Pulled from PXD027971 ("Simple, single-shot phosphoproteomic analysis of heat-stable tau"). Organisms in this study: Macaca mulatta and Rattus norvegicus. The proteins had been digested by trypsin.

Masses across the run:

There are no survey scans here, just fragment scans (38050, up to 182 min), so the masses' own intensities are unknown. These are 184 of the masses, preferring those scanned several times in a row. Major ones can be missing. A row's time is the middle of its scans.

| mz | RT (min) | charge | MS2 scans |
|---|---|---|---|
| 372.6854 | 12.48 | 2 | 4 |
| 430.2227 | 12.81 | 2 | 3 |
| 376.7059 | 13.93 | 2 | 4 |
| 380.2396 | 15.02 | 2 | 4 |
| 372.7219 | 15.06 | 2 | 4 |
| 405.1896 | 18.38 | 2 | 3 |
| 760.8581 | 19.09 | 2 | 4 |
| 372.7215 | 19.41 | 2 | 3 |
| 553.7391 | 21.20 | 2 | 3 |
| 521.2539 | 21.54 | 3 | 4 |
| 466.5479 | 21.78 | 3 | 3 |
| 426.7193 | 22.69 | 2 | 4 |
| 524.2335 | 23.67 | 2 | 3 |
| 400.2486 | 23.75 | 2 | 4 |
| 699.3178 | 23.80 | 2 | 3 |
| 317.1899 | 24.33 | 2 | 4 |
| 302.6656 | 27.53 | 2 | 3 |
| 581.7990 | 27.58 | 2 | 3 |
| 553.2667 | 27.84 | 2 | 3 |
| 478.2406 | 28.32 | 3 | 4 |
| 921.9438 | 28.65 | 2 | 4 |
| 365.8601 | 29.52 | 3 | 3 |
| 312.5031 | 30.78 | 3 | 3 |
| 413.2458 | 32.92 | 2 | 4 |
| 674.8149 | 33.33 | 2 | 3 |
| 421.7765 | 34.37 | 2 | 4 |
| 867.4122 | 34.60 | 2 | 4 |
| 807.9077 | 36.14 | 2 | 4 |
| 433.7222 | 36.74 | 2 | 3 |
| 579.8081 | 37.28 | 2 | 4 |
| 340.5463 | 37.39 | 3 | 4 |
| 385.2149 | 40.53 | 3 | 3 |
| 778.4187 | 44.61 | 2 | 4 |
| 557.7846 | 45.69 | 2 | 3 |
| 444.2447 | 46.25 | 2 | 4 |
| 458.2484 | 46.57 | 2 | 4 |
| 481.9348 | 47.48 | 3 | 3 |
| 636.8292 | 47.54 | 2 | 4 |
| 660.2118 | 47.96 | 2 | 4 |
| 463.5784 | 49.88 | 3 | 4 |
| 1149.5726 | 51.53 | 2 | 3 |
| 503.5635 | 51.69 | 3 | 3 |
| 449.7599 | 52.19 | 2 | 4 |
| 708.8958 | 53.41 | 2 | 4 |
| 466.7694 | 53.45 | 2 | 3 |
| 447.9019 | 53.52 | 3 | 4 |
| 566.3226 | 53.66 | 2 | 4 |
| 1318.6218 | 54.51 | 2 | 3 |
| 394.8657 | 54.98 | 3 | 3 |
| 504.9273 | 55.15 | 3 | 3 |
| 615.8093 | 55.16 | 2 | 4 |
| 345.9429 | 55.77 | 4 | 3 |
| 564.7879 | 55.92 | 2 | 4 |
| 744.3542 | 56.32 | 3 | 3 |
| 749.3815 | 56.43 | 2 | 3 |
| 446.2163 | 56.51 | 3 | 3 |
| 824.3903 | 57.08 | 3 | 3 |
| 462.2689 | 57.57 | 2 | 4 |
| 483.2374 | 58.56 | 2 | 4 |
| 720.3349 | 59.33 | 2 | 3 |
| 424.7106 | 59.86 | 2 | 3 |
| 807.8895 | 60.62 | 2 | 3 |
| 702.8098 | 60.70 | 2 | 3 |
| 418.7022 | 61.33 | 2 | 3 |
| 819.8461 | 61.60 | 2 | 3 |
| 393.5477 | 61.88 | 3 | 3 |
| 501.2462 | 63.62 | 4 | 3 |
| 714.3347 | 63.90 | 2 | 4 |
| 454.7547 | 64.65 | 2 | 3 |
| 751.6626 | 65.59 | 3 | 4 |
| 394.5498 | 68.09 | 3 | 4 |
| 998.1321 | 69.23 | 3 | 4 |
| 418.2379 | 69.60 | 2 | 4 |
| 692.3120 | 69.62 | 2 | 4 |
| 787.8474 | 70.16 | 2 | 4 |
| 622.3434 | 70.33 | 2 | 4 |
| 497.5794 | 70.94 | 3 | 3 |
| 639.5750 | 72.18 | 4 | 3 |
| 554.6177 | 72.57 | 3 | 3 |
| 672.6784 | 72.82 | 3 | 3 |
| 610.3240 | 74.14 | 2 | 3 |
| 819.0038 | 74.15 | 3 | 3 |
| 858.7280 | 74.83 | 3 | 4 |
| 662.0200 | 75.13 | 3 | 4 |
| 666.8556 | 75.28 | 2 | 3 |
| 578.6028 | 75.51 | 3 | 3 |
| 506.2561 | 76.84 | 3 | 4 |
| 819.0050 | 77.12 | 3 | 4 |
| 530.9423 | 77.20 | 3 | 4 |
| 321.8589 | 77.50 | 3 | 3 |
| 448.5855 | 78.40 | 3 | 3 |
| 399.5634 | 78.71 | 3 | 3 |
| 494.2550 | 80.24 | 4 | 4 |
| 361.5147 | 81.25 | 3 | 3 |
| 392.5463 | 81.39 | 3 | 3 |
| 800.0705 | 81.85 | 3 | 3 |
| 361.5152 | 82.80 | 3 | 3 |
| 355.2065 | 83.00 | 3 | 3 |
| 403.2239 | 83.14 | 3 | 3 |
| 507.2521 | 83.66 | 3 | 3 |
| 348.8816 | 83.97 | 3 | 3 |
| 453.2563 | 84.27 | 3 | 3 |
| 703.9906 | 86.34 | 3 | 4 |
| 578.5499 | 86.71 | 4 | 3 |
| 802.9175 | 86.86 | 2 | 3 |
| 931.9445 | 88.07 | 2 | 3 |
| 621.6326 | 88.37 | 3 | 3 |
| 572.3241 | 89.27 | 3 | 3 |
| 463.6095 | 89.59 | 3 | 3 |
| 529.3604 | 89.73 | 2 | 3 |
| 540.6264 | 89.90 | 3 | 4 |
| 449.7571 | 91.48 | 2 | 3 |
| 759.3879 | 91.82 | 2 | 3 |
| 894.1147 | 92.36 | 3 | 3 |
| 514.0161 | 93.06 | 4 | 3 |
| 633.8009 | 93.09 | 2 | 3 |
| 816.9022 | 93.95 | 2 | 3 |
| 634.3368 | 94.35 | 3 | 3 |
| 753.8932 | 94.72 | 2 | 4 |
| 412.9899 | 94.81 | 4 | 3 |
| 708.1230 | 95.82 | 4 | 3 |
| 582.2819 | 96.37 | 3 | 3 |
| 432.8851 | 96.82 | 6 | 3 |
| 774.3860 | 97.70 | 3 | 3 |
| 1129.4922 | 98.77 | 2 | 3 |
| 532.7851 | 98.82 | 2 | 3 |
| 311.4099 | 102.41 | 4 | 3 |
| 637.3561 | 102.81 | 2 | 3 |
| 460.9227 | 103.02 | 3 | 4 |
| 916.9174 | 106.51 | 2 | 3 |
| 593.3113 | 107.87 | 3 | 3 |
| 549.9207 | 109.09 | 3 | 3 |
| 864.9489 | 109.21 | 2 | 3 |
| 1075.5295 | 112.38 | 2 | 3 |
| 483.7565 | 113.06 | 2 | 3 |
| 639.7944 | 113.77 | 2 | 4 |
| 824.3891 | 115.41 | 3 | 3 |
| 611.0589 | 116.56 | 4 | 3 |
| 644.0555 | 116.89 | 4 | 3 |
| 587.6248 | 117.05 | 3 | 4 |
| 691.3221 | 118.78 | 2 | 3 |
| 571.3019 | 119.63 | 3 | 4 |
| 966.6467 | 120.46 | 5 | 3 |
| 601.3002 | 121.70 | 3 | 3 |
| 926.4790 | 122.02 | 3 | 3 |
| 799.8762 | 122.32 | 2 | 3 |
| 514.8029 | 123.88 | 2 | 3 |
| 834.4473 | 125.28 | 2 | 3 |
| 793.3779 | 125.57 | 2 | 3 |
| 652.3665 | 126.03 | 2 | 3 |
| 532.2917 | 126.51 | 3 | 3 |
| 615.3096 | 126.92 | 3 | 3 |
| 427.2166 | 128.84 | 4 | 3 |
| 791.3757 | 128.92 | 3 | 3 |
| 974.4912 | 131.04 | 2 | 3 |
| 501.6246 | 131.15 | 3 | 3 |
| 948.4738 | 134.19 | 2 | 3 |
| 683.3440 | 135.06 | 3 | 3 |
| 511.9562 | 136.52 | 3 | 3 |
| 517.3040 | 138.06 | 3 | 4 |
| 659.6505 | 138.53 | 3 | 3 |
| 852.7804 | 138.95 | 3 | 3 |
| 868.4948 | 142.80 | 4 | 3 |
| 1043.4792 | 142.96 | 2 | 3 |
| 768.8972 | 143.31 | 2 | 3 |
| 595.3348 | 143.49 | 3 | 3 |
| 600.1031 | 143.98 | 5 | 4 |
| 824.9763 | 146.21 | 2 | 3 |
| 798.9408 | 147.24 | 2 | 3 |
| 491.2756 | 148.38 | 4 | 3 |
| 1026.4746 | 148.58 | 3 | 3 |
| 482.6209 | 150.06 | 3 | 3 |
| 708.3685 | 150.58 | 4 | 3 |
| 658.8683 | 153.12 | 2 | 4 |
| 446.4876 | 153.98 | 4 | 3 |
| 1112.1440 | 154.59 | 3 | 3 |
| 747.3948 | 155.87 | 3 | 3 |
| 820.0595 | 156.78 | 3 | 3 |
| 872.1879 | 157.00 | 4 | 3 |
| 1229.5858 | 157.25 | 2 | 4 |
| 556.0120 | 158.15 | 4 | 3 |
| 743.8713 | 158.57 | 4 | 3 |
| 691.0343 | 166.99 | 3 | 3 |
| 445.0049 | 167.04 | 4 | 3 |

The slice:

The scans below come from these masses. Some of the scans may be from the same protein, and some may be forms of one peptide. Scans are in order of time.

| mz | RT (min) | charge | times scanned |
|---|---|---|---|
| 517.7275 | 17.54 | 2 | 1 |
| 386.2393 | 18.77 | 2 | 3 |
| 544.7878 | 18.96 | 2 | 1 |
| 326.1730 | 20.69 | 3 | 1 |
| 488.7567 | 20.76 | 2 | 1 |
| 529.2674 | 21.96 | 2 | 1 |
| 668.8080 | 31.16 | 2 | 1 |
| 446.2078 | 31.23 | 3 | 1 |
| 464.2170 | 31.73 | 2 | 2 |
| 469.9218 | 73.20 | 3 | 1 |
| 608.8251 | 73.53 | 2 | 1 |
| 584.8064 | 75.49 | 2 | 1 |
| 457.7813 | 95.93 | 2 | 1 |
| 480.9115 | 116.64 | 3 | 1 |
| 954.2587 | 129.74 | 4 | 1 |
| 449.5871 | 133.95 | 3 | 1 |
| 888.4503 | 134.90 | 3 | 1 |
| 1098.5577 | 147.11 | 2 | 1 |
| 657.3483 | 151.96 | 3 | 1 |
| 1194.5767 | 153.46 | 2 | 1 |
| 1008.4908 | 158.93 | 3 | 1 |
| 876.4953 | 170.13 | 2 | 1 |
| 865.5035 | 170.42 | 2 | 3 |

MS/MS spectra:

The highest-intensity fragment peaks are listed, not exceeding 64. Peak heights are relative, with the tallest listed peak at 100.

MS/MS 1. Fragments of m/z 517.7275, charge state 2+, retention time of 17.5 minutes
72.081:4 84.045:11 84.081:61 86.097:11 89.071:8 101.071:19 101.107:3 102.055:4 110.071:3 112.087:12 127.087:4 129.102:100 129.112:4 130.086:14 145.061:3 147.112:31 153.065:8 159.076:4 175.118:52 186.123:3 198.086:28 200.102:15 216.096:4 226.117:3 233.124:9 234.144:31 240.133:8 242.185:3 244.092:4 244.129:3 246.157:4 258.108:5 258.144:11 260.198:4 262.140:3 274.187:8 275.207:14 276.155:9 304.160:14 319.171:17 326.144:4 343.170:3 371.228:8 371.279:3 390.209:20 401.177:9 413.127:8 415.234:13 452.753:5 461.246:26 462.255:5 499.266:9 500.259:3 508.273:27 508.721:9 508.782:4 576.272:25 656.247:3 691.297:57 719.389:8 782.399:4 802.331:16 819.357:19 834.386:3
Interpreted peaks: 175.118 = y1; 319.171 = y3; 390.209 = y4; 461.246 = y5; 576.272 = y6; 691.297 = y7; 819.357 = y8; 145.061 = b2; 216.096 = b3; 802.331 = y8-NH3; 401.177 = y8-H2O^2; 198.086 = b3-H2O; 326.144 = b4-H2O; 508.721 = p-H2O^2; 200.102 = internal AAG; 258.108 = internal DAA; 84.045 = Q-NH3 immonium; 101.071 = Q immonium; 112.087 = R-NH3 immonium; 129.112 = R immonium
Best candidate: GSAQDDAAGSR (very strong)

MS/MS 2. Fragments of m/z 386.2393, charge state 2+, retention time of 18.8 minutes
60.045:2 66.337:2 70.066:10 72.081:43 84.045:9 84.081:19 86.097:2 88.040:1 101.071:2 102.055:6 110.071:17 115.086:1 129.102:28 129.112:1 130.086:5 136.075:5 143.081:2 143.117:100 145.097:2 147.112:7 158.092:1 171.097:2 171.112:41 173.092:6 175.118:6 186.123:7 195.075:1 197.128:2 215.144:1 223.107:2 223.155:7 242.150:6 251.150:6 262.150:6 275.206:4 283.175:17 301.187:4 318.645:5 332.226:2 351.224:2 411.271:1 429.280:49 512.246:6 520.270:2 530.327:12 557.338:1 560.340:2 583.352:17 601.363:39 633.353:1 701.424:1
Interpreted peaks: 147.112 = y1; 275.206 = y2; 332.226 = y3; 429.280 = y4; 215.144 = y4^2; 530.327 = y5; 601.363 = y6; 301.187 = y6^2; 171.112 = b2; 242.150 = b3; 129.102 = y1-H2O; 130.086 = y1-NH3; 411.271 = y4-H2O; 583.352 = y6-H2O; 143.117 = a2; 145.097 = internal AT-CO; 173.092 = internal AT; 186.123 = internal GK; 283.175 = internal PGK; 70.066 = P immonium; 72.081 = V immonium; 84.081 = K-NH3 immonium
Best candidate: AVATPGKK (very strong)

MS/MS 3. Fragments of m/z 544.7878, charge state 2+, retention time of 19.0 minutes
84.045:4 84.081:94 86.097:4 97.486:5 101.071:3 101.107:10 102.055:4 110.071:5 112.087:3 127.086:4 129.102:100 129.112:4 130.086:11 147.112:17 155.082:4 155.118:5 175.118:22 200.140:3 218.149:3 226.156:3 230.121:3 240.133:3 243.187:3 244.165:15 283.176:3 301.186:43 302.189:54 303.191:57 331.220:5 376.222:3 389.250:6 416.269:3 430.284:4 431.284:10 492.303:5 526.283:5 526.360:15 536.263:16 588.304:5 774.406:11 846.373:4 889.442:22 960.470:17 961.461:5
Interpreted peaks: 147.112 = y1; 218.149 = y2; 588.304 = y6; 774.406 = y8; 889.442 = y9; 960.470 = y10; 200.140 = b2; 129.102 = y1-H2O; 130.086 = y1-NH3; 101.107 = a1; 84.045 = Q-NH3 immonium; 84.081 = K-NH3 immonium; 101.071 = Q immonium
Best candidate: KADSVANQGAK (very strong)

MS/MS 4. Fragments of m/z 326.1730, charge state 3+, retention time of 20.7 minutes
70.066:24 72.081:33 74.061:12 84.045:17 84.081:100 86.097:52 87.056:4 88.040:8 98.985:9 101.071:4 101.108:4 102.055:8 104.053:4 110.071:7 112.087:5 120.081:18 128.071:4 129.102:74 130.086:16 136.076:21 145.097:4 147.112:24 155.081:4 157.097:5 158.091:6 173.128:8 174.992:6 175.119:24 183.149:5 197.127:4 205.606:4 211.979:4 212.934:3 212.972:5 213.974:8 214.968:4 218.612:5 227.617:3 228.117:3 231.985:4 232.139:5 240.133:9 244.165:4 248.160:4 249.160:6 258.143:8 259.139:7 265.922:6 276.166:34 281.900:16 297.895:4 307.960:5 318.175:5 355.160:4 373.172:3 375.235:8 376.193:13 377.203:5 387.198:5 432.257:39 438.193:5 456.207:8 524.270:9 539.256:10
Interpreted peaks: 175.119 = y1; 276.166 = y2; 375.235 = y3; 432.257 = y4; 258.143 = b2; 373.172 = b3; 158.091 = y1-NH3; 259.139 = y2-NH3; 240.133 = b2-H2O; 355.160 = b3-H2O; 456.207 = b4-H2O; 102.055 = a1; 72.081 = V immonium; 74.061 = T immonium; 84.045 = E-H2O immonium; 84.081 = K-NH3 immonium; 88.040 = D immonium; 101.108 = K immonium; 112.087 = R-NH3 immonium
Best candidate: EKDTAGVTR (very strong)

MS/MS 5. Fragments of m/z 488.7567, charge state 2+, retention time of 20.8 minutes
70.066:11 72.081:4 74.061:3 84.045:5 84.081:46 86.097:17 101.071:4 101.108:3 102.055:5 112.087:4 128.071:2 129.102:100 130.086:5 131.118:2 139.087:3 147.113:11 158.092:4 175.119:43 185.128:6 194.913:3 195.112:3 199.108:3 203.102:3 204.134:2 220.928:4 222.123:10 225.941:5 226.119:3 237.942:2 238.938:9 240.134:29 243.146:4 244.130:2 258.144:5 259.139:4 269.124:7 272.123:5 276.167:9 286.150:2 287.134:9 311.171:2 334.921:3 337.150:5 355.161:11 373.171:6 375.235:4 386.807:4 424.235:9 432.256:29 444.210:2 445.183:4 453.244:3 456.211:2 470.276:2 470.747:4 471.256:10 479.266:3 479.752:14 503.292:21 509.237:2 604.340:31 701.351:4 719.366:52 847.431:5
The same neutral mass as scan 4, at another charge and at about the same time. Recurring here: that scan's b2, b3, y1, y2, y3 and y4.
Interpreted peaks: 175.119 = y1; 276.167 = y2; 375.235 = y3; 432.256 = y4; 503.292 = y5; 604.340 = y6; 719.366 = y7; 424.235 = y8^2; 258.144 = b2; 373.171 = b3; 701.351 = b7; 158.092 = y1-NH3; 259.139 = y2-NH3; 243.146 = y5-H2O^2; 240.134 = b2-H2O; 355.161 = b3-H2O; 456.211 = b4-H2O; 102.055 = a1; 479.752 = p-H2O^2; 244.130 = internal KD; 72.081 = V immonium; 74.061 = T immonium; 84.045 = E-H2O immonium; 84.081 = K-NH3 immonium; 101.108 = K immonium; 112.087 = R-NH3 immonium
Best candidate: EKDTAGVTR (very strong)

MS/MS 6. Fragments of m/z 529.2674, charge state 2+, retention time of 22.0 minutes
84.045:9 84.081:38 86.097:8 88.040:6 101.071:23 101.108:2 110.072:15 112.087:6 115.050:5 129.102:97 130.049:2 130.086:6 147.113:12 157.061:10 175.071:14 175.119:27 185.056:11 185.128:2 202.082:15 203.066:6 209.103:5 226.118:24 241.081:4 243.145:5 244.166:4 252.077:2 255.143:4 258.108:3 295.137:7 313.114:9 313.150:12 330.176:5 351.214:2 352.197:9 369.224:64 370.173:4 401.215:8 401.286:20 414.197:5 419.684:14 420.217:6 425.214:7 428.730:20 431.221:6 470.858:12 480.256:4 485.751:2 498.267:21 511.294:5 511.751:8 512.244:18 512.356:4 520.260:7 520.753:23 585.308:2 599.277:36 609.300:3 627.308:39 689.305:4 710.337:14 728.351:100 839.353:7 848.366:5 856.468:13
Interpreted peaks: 175.119 = y1; 369.224 = y3; 498.267 = y4; 627.308 = y5; 728.351 = y6; 428.730 = y7^2; 485.751 = y8^2; 202.082 = b2; 330.176 = b3; 431.221 = b4; 689.305 = b6; 255.143 = y2-NH3; 351.214 = y3-H2O; 352.197 = y3-NH3; 480.256 = y4-H2O; 609.300 = y5-H2O; 420.217 = y7-NH3^2; 185.056 = b2-NH3; 313.150 = b3-NH3; 414.197 = b4-NH3; 520.260 = p-H2O^2; 520.753 = p-NH3^2; 243.145 = internal NK; 84.045 = E-H2O immonium; 84.081 = K-NH3 immonium; 101.108 = K immonium; 112.087 = R-NH3 immonium
Best candidate: SNKTEEPPR (very strong)

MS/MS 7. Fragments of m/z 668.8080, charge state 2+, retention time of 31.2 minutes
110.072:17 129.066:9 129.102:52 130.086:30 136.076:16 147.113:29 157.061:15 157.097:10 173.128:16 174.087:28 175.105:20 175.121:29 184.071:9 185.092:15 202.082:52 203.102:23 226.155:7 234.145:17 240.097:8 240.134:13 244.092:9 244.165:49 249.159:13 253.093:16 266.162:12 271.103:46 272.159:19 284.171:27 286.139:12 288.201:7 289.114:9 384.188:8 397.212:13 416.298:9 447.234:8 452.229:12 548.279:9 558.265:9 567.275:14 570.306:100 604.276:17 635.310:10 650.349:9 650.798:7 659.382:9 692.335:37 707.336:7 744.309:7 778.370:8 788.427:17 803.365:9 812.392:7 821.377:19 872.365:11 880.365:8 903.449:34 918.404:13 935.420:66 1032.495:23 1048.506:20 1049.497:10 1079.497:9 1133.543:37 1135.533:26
Interpreted peaks: 147.113 = y1; 284.171 = y2; 447.234 = y3; 548.279 = y4; 635.310 = y5; 692.335 = y6; 821.377 = y7; 935.420 = y8; 1048.506 = y9; 1135.533 = y10; 202.082 = b2; 289.114 = b3; 129.102 = y1-H2O; 130.086 = y1-NH3; 266.162 = y2-H2O; 803.365 = y7-H2O; 184.071 = b2-H2O; 271.103 = b3-H2O; 384.188 = b4-H2O; 872.365 = b9-H2O; 174.087 = a2; 244.092 = internal NE; 110.072 = H immonium; 136.076 = Y immonium
Best candidate: NSSINEGSTYHK (very strong)
Probable co-eluting peptide: TTTEDENEKLR (2+, m/z 668.33): 175.121 = y1; 203.102 = b2; 288.201 = y2; 416.298 = y3; 659.382 = y5; 788.427 = y6; 903.449 = y7; 1032.495 = y8; 1133.543 = y9

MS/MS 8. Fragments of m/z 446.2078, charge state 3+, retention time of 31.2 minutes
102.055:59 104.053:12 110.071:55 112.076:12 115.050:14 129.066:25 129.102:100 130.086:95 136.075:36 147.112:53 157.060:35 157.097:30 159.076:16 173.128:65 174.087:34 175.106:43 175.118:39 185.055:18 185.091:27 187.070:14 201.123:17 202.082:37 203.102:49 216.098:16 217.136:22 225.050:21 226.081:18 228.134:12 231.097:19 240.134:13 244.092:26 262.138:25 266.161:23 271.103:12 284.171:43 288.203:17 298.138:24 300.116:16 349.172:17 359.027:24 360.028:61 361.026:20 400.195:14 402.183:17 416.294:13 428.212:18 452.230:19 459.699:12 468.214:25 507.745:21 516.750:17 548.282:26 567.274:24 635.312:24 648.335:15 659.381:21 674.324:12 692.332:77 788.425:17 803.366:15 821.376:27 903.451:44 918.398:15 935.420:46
The same neutral mass as scan 7, in a different charge state and at about the same time. Recurring here: that scan's b2, y1, y2, y4, y5, y6, y7 and y8.
Interpreted peaks: 147.112 = y1; 284.171 = y2; 548.282 = y4; 635.312 = y5; 692.332 = y6; 821.376 = y7; 935.420 = y8; 468.214 = y8^2; 202.082 = b2; 129.102 = y1-H2O; 130.086 = y1-NH3; 266.161 = y2-H2O; 674.324 = y6-H2O; 803.366 = y7-H2O; 402.183 = y7-H2O^2; 918.398 = y8-NH3; 459.699 = y8-NH3^2; 185.055 = b2-NH3; 271.103 = b3-H2O; 174.087 = a2; 102.055 = E immonium; 110.071 = H immonium; 136.075 = Y immonium
Best candidate: NSSINEGSTYHK (very strong)

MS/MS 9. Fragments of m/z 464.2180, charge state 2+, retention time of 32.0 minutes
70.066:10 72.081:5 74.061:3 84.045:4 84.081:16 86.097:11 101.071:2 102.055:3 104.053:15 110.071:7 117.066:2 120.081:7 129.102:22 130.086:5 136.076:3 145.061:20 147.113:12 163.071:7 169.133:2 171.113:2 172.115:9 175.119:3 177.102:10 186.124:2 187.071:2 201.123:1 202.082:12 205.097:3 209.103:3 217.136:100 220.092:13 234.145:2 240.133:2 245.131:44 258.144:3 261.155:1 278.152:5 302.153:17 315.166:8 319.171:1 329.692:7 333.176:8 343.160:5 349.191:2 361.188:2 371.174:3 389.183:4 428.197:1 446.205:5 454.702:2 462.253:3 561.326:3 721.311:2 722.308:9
Interpreted peaks: -
Best candidate: none found

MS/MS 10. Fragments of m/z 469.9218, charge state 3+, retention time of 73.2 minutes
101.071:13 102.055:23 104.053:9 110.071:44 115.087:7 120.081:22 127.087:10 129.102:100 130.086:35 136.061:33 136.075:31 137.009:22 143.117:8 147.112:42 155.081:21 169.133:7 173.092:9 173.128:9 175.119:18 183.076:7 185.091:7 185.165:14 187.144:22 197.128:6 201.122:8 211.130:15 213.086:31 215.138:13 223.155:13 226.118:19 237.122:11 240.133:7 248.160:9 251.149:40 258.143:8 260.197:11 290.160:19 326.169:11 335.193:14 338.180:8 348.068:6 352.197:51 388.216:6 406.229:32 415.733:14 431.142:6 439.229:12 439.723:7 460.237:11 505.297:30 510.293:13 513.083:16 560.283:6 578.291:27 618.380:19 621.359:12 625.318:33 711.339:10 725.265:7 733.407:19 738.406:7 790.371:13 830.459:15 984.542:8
Interpreted peaks: 147.112 = y1; 248.160 = y2; 335.193 = y3; 406.229 = y4; 505.297 = y5; 618.380 = y6; 733.407 = y7; 830.459 = y8; 415.733 = y8^2; 251.149 = b2; 352.197 = b3; 578.291 = b5; 790.371 = b7; 129.102 = y1-H2O; 130.086 = y1-NH3; 388.216 = y4-H2O; 560.283 = b5-H2O; 223.155 = a2; 240.133 = internal VAS-H2O; 258.143 = internal VAS; 326.169 = internal PDI; 102.055 = E immonium; 110.071 = H immonium
Best candidate: HLTPEPDIVASTK (very strong)

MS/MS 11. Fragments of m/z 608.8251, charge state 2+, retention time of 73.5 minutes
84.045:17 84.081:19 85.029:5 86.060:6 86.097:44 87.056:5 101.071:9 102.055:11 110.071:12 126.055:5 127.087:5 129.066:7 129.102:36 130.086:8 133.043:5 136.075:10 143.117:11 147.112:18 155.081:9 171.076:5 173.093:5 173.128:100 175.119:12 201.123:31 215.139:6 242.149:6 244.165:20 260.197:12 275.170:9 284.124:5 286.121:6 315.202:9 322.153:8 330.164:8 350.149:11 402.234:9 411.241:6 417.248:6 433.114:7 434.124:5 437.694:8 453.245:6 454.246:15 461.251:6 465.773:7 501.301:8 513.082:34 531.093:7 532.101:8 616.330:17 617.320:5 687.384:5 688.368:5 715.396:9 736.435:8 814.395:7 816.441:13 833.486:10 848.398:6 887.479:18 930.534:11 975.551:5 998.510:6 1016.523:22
Interpreted peaks: 147.112 = y1; 244.165 = y2; 315.202 = y3; 402.234 = y4; 501.301 = y5; 616.330 = y6; 715.396 = y7; 816.441 = y8; 887.479 = y9; 1016.523 = y10; 201.123 = b2; 330.164 = b3; 129.102 = y1-H2O; 130.086 = y1-NH3; 998.510 = y10-H2O; 173.128 = a2; 155.081 = internal AT-H2O; 173.093 = internal AT; 84.045 = E-H2O immonium; 84.081 = K-NH3 immonium; 86.097 = L/I immonium; 102.055 = E immonium
Best candidate: SIEATVDVSAPK (very strong)

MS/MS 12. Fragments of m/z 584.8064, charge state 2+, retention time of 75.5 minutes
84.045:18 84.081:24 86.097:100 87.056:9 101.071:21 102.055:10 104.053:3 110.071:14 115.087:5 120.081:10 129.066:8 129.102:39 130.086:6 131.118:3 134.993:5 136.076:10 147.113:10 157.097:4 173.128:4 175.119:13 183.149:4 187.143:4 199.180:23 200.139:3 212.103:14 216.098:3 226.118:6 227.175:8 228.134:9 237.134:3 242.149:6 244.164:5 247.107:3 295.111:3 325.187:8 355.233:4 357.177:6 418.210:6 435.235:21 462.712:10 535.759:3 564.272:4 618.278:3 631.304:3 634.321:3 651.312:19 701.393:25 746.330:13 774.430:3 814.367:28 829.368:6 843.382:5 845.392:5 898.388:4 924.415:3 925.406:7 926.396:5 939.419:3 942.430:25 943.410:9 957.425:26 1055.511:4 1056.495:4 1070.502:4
Interpreted peaks: 175.119 = y1; 435.235 = y3; 564.272 = y4; 651.312 = y5; 814.367 = y6; 942.430 = y7; 1055.511 = y8; 227.175 = b2; 355.233 = b3; 418.210 = y3-NH3; 924.415 = y7-H2O; 925.406 = y7-NH3; 462.712 = y7-H2O^2; 199.180 = a2; 242.149 = internal LQ; 84.045 = E-H2O immonium; 86.097 = L/I immonium; 101.071 = Q immonium; 102.055 = E immonium; 136.076 = Y immonium
Best candidate: ILQYSEPYR (very strong)

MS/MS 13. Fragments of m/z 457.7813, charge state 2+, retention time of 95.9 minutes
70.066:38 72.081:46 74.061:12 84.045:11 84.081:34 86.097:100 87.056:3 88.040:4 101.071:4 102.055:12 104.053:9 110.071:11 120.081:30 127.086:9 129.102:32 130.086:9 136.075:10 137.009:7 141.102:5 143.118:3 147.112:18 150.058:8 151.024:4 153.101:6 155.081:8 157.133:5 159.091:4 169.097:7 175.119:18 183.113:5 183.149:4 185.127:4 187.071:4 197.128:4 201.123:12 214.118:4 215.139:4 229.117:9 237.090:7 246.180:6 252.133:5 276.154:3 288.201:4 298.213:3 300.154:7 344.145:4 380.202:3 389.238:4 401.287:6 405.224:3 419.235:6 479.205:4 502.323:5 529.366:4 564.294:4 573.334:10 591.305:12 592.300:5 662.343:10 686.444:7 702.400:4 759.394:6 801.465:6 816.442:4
Interpreted peaks: 147.112 = y1; 276.154 = y2; 389.238 = y3; 502.323 = y4; 686.444 = y6; 801.465 = y7; 229.117 = b2; 300.154 = b3; 129.102 = y1-H2O; 130.086 = y1-NH3; 201.123 = a2; 298.213 = internal ALL; 84.045 = E-H2O immonium; 84.081 = K-NH3 immonium; 86.097 = L/I immonium; 88.040 = D immonium; 102.055 = E immonium
Best candidate: LDALLLEK (weak) / LDAILLEK (weak)
The I/L forms fit the peaks equally well.

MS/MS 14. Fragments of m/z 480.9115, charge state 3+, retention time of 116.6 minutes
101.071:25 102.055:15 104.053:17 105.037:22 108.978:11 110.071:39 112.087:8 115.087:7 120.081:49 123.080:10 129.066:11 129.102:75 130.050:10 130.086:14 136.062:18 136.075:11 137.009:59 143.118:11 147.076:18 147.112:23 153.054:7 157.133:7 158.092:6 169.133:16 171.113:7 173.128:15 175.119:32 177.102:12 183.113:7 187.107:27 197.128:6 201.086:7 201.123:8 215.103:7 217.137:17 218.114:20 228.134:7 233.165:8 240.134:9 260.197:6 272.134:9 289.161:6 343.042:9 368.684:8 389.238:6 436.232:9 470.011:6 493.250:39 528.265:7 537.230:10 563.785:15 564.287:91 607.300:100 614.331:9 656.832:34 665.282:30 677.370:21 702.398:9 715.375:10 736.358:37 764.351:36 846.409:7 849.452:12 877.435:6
Interpreted peaks: 175.119 = y1; 289.161 = y2; 436.232 = y3; 493.250 = y4; 564.287 = y5; 677.370 = y6; 528.265 = y9^2; 563.785 = y10^2; 607.300 = y11^2; 656.832 = y12^2; 129.066 = b2; 228.134 = b3; 537.230 = b6; 665.282 = b7; 764.351 = b8; 877.435 = b9; 158.092 = y1-NH3; 272.134 = y2-NH3; 101.071 = a2; 736.358 = a8; 143.118 = internal AV-CO; 171.113 = internal AV; 187.107 = internal VS; 112.087 = R-NH3 immonium; 120.081 = F immonium
Best candidate: GAVSAEQVIAGFNR with a sodium ion in place of a proton (+21.982 Da); the site is not settled (strong)

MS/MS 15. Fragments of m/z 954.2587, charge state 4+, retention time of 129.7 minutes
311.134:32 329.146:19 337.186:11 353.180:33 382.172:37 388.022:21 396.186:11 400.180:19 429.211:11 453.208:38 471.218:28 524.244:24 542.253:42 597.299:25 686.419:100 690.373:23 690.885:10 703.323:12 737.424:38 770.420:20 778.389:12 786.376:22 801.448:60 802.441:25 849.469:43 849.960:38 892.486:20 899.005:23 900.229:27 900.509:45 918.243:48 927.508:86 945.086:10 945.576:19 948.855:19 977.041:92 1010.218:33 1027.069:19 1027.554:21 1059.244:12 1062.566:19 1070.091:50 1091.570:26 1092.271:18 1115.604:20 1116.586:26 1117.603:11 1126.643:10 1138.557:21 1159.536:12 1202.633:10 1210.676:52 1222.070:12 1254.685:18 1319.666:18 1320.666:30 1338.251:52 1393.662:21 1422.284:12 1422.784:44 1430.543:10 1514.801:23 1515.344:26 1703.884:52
Interpreted peaks: 770.420 = y15^2; 849.469 = y17^2; 899.005 = y18^2; 927.508 = y19^2; 977.041 = y20^2; 1070.091 = y22^2; 1126.643 = y23^2; 1210.676 = y25^2; 1338.251 = y28^2; 892.486 = y28^3; 1422.284 = y30^2; 329.146 = b3; 400.180 = b4; 471.218 = b5; 542.253 = b6; 786.376 = b8; 1138.557 = b12; 1393.662 = b15; 311.134 = b3-H2O; 382.172 = b4-H2O; 453.208 = b5-H2O; 524.244 = b6-H2O; 337.186 = internal PAPA; 353.180 = internal PSPA; 429.211 = internal PFPS; 597.299 = internal PFPSPA; 1422.784 = y30^2 M+1
Best candidate: EQAAAAPFPSPAPASPAISVVGVSAGGHTLGRPPPAQVPR at M+1 (strong)

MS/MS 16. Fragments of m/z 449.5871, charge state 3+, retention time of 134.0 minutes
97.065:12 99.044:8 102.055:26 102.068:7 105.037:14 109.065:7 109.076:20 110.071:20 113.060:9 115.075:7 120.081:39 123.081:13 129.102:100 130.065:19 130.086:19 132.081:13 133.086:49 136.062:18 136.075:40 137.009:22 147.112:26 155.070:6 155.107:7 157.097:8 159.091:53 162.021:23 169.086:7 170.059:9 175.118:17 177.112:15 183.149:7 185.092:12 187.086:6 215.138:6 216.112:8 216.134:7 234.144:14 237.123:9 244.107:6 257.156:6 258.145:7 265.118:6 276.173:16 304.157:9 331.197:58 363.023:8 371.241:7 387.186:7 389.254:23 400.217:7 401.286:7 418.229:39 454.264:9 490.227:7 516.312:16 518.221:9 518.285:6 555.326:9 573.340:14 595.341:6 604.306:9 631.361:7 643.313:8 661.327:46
Interpreted peaks: 147.112 = y1; 234.144 = y2; 331.197 = y3; 418.229 = y4; 604.306 = y5; 661.327 = y6; 276.173 = b2; 389.254 = b3; 573.340 = b5; 129.102 = y1-H2O; 130.086 = y1-NH3; 216.134 = y2-H2O; 109.065 = y2-NH3^2; 157.097 = y3-H2O^2; 400.217 = y4-H2O; 643.313 = y6-H2O; 371.241 = b3-H2O; 555.326 = b5-H2O; 258.145 = internal SLG; 120.081 = F immonium; 159.091 = W immonium
Best candidate: FKIPSLGWSPSK (very strong)

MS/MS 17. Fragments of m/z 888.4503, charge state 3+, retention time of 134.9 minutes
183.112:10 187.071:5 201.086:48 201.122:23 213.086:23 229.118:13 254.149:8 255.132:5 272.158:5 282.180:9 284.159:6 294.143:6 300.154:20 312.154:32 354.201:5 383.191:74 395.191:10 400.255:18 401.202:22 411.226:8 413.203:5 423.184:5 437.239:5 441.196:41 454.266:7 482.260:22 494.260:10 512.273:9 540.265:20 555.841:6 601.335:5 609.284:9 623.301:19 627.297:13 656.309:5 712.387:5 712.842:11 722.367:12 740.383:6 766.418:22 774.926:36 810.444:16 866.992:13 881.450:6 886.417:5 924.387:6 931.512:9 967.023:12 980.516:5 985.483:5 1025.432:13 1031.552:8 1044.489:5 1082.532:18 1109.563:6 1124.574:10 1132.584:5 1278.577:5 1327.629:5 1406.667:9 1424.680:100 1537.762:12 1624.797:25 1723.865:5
Interpreted peaks: 400.255 = y4; 766.418 = y7; 881.450 = y8; 980.516 = y9; 1109.563 = y10; 1327.629 = y12; 1424.680 = y13; 712.842 = y13^2; 1537.762 = y14; 1624.797 = y15; 1723.865 = y16; 1082.532 = y20^2; 201.086 = b2; 300.154 = b3; 401.202 = b4; 1406.667 = y13-H2O; 383.191 = b4-H2O; 482.260 = b5-H2O; 272.158 = a3; 183.112 = internal VT-H2O; 201.122 = internal VT; 213.086 = internal PD; 229.118 = internal EV; 254.149 = internal PGV; 312.154 = internal VPD; 411.226 = internal VPDV; 413.203 = internal TVPD; 441.196 = internal PDVE; 540.265 = internal PDVEV; 627.297 = internal PDVEVS
Best candidate: AEVTVPDVEVSLPSMEVDHQTPGVK (very strong)

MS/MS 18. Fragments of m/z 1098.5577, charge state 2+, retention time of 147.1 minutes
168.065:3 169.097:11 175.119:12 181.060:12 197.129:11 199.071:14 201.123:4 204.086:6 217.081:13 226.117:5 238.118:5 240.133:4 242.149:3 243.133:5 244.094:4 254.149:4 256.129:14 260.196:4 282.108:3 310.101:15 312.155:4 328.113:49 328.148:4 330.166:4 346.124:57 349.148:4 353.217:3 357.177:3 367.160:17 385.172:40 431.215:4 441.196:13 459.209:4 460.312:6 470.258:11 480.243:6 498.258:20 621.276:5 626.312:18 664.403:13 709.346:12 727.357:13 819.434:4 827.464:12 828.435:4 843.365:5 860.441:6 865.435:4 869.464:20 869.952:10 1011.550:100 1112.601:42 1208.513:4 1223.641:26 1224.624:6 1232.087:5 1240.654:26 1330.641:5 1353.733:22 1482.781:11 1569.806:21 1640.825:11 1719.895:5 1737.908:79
Interpreted peaks: 260.196 = y2; 460.312 = y4; 664.403 = y6; 827.464 = y7; 1011.550 = y9; 1112.601 = y10; 1240.654 = y11; 1353.733 = y12; 1482.781 = y13; 1569.806 = y14; 1640.825 = y15; 1737.908 = y16; 869.464 = y16^2; 217.081 = b2; 346.124 = b3; 459.209 = b4; 843.365 = b8; 1223.641 = y11-NH3; 1719.895 = y16-H2O; 860.441 = y16-H2O^2; 199.071 = b2-H2O; 328.113 = b3-H2O; 441.196 = b4-H2O; 431.215 = a4; 169.097 = internal PA; 201.123 = internal SL; 238.118 = internal PAS-H2O; 242.149 = internal IQ; 243.133 = internal EI; 256.129 = internal PAS; 312.155 = internal SEI-H2O; 330.166 = internal SEI; 385.172 = internal PASE; 498.258 = internal PASEI; 626.312 = internal PASEIQ
Best candidate: ESEIPASEIQTPSYGFSLLK (very strong)

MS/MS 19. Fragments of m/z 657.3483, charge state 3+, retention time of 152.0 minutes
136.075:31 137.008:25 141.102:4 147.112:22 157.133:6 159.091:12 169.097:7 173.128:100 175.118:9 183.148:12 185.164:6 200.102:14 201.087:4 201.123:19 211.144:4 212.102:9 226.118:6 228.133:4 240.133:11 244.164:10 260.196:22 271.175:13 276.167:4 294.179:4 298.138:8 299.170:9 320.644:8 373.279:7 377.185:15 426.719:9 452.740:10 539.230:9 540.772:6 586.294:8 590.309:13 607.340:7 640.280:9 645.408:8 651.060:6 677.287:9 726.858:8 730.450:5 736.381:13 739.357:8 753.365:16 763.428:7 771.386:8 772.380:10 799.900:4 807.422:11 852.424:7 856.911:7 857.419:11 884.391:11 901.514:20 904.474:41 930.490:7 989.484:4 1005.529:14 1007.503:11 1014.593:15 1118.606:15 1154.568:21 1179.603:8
Interpreted peaks: 147.112 = y1; 294.179 = y2; 607.340 = y5; 736.381 = y6; 807.422 = y7; 904.474 = y8; 452.740 = y8^2; 1005.529 = y9; 1118.606 = y10; 211.144 = b2; 753.365 = b7; 377.185 = b7^2; 852.424 = b8; 426.719 = b8^2; 590.309 = y5-NH3; 183.148 = a2; 298.138 = internal PAE; 640.280 = internal PNFGSH
Best candidate: LPNFGSHVLTPAELEAFK (very strong)
Probable co-eluting peptide: AAGVIWENVLLK (2+, m/z 656.88): 200.102 = b3; 260.196 = y2; 299.170 = b4; 373.279 = y3; 901.514 = y7; 1014.593 = y8

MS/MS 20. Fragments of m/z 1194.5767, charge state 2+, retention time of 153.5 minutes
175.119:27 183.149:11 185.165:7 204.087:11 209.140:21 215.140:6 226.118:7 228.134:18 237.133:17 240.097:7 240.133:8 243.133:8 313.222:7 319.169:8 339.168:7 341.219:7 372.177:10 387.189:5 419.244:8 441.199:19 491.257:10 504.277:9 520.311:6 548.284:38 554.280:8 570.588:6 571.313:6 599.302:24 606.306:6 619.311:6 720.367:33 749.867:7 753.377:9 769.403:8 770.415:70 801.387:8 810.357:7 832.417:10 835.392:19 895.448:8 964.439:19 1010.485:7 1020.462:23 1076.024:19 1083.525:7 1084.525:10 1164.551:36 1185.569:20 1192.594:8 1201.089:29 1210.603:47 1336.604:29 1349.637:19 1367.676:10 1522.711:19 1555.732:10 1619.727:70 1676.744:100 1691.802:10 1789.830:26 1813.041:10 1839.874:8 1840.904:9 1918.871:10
Interpreted peaks: 175.119 = y1; 319.169 = y3; 491.257 = y5; 619.311 = y7; 720.367 = y8; 835.392 = y9; 964.439 = y10; 1164.551 = y12; 1336.604 = y14; 1619.727 = y16; 810.357 = y16^2; 1676.744 = y17; 1789.830 = y18; 1918.871 = y19; 228.134 = b3; 341.219 = b4; 599.302 = b6; 769.403 = b8; 313.222 = a4; 1185.569 = p-H2O^2; 215.140 = internal LE-CO; 243.133 = internal LE; 372.177 = internal LEE
Best candidate: AGVLEELGPWGDSLEDTGAATGSR (strong)

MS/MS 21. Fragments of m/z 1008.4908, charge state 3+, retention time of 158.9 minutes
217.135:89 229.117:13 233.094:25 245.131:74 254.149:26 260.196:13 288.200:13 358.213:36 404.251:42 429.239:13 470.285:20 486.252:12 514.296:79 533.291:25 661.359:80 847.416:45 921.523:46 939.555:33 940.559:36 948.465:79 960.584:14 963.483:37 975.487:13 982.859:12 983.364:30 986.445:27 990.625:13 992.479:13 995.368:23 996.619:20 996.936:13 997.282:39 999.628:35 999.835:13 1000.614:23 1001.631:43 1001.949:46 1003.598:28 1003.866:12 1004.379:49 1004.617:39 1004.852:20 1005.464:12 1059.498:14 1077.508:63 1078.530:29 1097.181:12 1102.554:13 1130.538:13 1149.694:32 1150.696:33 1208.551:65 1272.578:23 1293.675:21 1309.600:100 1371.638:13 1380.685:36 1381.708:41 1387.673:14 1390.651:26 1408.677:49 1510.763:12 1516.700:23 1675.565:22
Interpreted peaks: 260.196 = y2; 404.251 = y4; 533.291 = y5; 661.359 = y6; 847.416 = y7; 948.465 = y8; 1077.508 = y9; 1208.551 = y10; 1309.600 = y11; 1408.677 = y12; 245.131 = b2; 358.213 = b3; 1130.538 = b10; 1387.673 = b12; 1516.700 = b13; 1059.498 = y9-H2O; 1390.651 = y12-H2O; 217.135 = a2; 229.117 = internal EV; 233.094 = internal TM; 486.252 = internal KEEV
Best candidate: MLLADQGQSWKEEVVTMETWQEGSLK (very strong)

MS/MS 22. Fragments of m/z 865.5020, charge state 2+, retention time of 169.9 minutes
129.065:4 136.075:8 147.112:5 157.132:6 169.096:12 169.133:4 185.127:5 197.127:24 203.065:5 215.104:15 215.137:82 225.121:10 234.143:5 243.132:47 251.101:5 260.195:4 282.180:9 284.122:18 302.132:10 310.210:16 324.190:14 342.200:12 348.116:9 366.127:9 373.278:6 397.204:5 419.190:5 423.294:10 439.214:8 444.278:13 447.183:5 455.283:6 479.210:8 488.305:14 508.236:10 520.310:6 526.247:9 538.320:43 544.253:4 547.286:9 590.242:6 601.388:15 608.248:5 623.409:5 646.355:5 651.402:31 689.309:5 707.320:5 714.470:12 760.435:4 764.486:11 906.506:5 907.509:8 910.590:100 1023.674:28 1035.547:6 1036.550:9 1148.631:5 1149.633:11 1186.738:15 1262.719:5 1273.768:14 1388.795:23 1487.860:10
Interpreted peaks: 147.112 = y1; 260.195 = y2; 373.278 = y3; 488.305 = y4; 601.388 = y5; 714.470 = y6; 910.590 = y8; 1023.674 = y9; 1186.738 = y10; 1273.768 = y11; 1388.795 = y12; 1487.860 = y13; 243.132 = b2; 342.200 = b3; 544.253 = b5; 707.320 = b6; 225.121 = b2-H2O; 324.190 = b3-H2O; 439.214 = b4-H2O; 526.247 = b5-H2O; 689.309 = b6-H2O; 215.137 = a2; 169.133 = internal PV-CO; 197.127 = internal PV; 203.065 = internal DS; 251.101 = internal SY; 284.122 = internal VDS-H2O; 302.132 = internal VDS; 310.210 = internal LPV; 348.116 = internal DSY-H2O; 366.127 = internal DSY; 423.294 = internal LPVI; 455.283 = internal ILDI; 479.210 = internal DSYL; 538.320 = internal PVILD; 651.402 = internal PVILDI; 136.075 = Y immonium
Best candidate: EIVDSYLPVILDIIK (very strong)

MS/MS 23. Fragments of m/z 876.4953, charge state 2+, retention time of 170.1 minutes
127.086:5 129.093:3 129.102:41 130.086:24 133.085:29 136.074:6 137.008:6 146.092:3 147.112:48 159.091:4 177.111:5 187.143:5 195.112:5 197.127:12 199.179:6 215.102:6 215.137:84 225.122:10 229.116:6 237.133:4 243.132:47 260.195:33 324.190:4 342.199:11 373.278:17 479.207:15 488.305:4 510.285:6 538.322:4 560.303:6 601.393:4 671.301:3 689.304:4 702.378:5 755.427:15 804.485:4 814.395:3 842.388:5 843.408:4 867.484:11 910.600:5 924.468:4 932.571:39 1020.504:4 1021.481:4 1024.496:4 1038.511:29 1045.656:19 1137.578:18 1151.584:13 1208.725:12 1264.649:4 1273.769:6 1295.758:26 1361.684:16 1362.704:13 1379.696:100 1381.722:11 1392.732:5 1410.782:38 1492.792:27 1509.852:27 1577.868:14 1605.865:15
Against scan 22, this peptide measures about 21.99 Da heavier. Shared peaks include scan 22's b3, y1, y2, y3, y4, y5, y8 and y11. Shifted by that mass: scan 22's y12 to 1410.782, y13 to 1509.852.
Interpreted peaks: 147.112 = y1; 260.195 = y2; 373.278 = y3; 488.305 = y4; 601.393 = y5; 910.600 = y8; 1273.769 = y11; 1410.782 = y12; 1509.852 = y13; 755.427 = y13^2; 243.132 = b2; 342.199 = b3; 479.207 = b4; 842.388 = b7; 1038.511 = b9; 1151.584 = b10; 1379.696 = b12; 1492.792 = b13; 1605.865 = b14; 129.102 = y1-H2O; 130.086 = y1-NH3; 225.122 = b2-H2O; 324.190 = b3-H2O; 1020.504 = b9-H2O; 1361.684 = b12-H2O; 215.137 = a2; 814.395 = a7; 1577.868 = a14; 867.484 = p-H2O^2; 197.127 = internal PV; 229.116 = internal LD; 538.322 = internal PVILD; 136.074 = Y immonium
Best candidate: EIVDSYLPVILDIIK, carrying a sodium ion in place of a proton (+21.982 Da) at an undetermined site (strong)

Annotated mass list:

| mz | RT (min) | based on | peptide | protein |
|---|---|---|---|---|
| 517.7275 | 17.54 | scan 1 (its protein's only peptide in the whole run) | GSAQDDAAGSR | PNMAL2 (rests on one peptide) |
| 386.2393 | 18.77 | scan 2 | AVATPGKK | NCL |
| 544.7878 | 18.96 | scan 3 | KADSVANQGAK | RRBP1 |
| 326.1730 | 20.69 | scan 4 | EKDTAGVTR | PPP1R12A |
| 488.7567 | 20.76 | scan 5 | EKDTAGVTR | PPP1R12A |
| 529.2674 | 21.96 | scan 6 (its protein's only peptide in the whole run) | SNKTEEPPR | PIGY (rests on one peptide) |
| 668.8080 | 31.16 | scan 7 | NSSINEGSTYHK | PPP1R12A |
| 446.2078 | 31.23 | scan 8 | NSSINEGSTYHK | PPP1R12A |
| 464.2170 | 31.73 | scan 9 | unknown | - |
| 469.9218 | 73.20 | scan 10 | HLTPEPDIVASTK | WDR44 |
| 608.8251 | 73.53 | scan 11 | SIEATVDVSAPK | AHNAK2 |
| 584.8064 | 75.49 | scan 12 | ILQYSEPYR | AHNAK2 |
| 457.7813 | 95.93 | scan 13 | LDALLLEK (I or L uncertain) | a variant or close relative of RRBP1 |
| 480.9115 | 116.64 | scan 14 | GAVSAEQVIAGFNR + a sodium ion in place of a proton (+21.982 Da) (site open) | PFDN2 |
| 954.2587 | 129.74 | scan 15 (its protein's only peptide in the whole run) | EQAAAAPFPSPAPASPAISVVGVSAGGHTLGRPPPAQVPR at M+1 | TFE3 (rests on one peptide) |
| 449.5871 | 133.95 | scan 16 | FKIPSLGWSPSK | AHNAK2 |
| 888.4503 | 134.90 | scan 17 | AEVTVPDVEVSLPSMEVDHQTPGVK | AHNAK2 |
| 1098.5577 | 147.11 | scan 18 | ESEIPASEIQTPSYGFSLLK | AHNAK2 |
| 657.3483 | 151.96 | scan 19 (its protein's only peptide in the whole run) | LPNFGSHVLTPAELEAFK | GAPVD1 (rests on one peptide) |
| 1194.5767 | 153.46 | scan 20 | AGVLEELGPWGDSLEDTGAATGSR | AHNAK2 |
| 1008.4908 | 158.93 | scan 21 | MLLADQGQSWKEEVVTMETWQEGSLK | GSTP1 |
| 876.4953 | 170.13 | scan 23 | EIVDSYLPVILDIIK with a sodium ion in place of a proton (+21.982 Da) (unlocalised) | Prosaposin (G7N278) |
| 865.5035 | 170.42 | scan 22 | EIVDSYLPVILDIIK | Prosaposin (G7N278) |

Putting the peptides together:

- Scans 3 and 13: 2 peptides of Ribosome-binding protein 1 (RRBP1, F6T1R6) or of its close relatives.
- Scans 4, 5, 7 and 8: 2 peptides of Protein phosphatase 1 regulatory subunit (PPP1R12A, I0FRY0). These scans cover residues 461-469 and 540-551 of its 1029 residues.
- Scans 11, 12, 16, 17, 18 and 20: 6 peptides of AHNAK nucleoprotein 2 (AHNAK2, A0A5F7ZVU6). These scans cover residues 77-85, 252-275, 478-489, 1015-1039, 2536-2547 and 5666-5685 of its 5953 residues.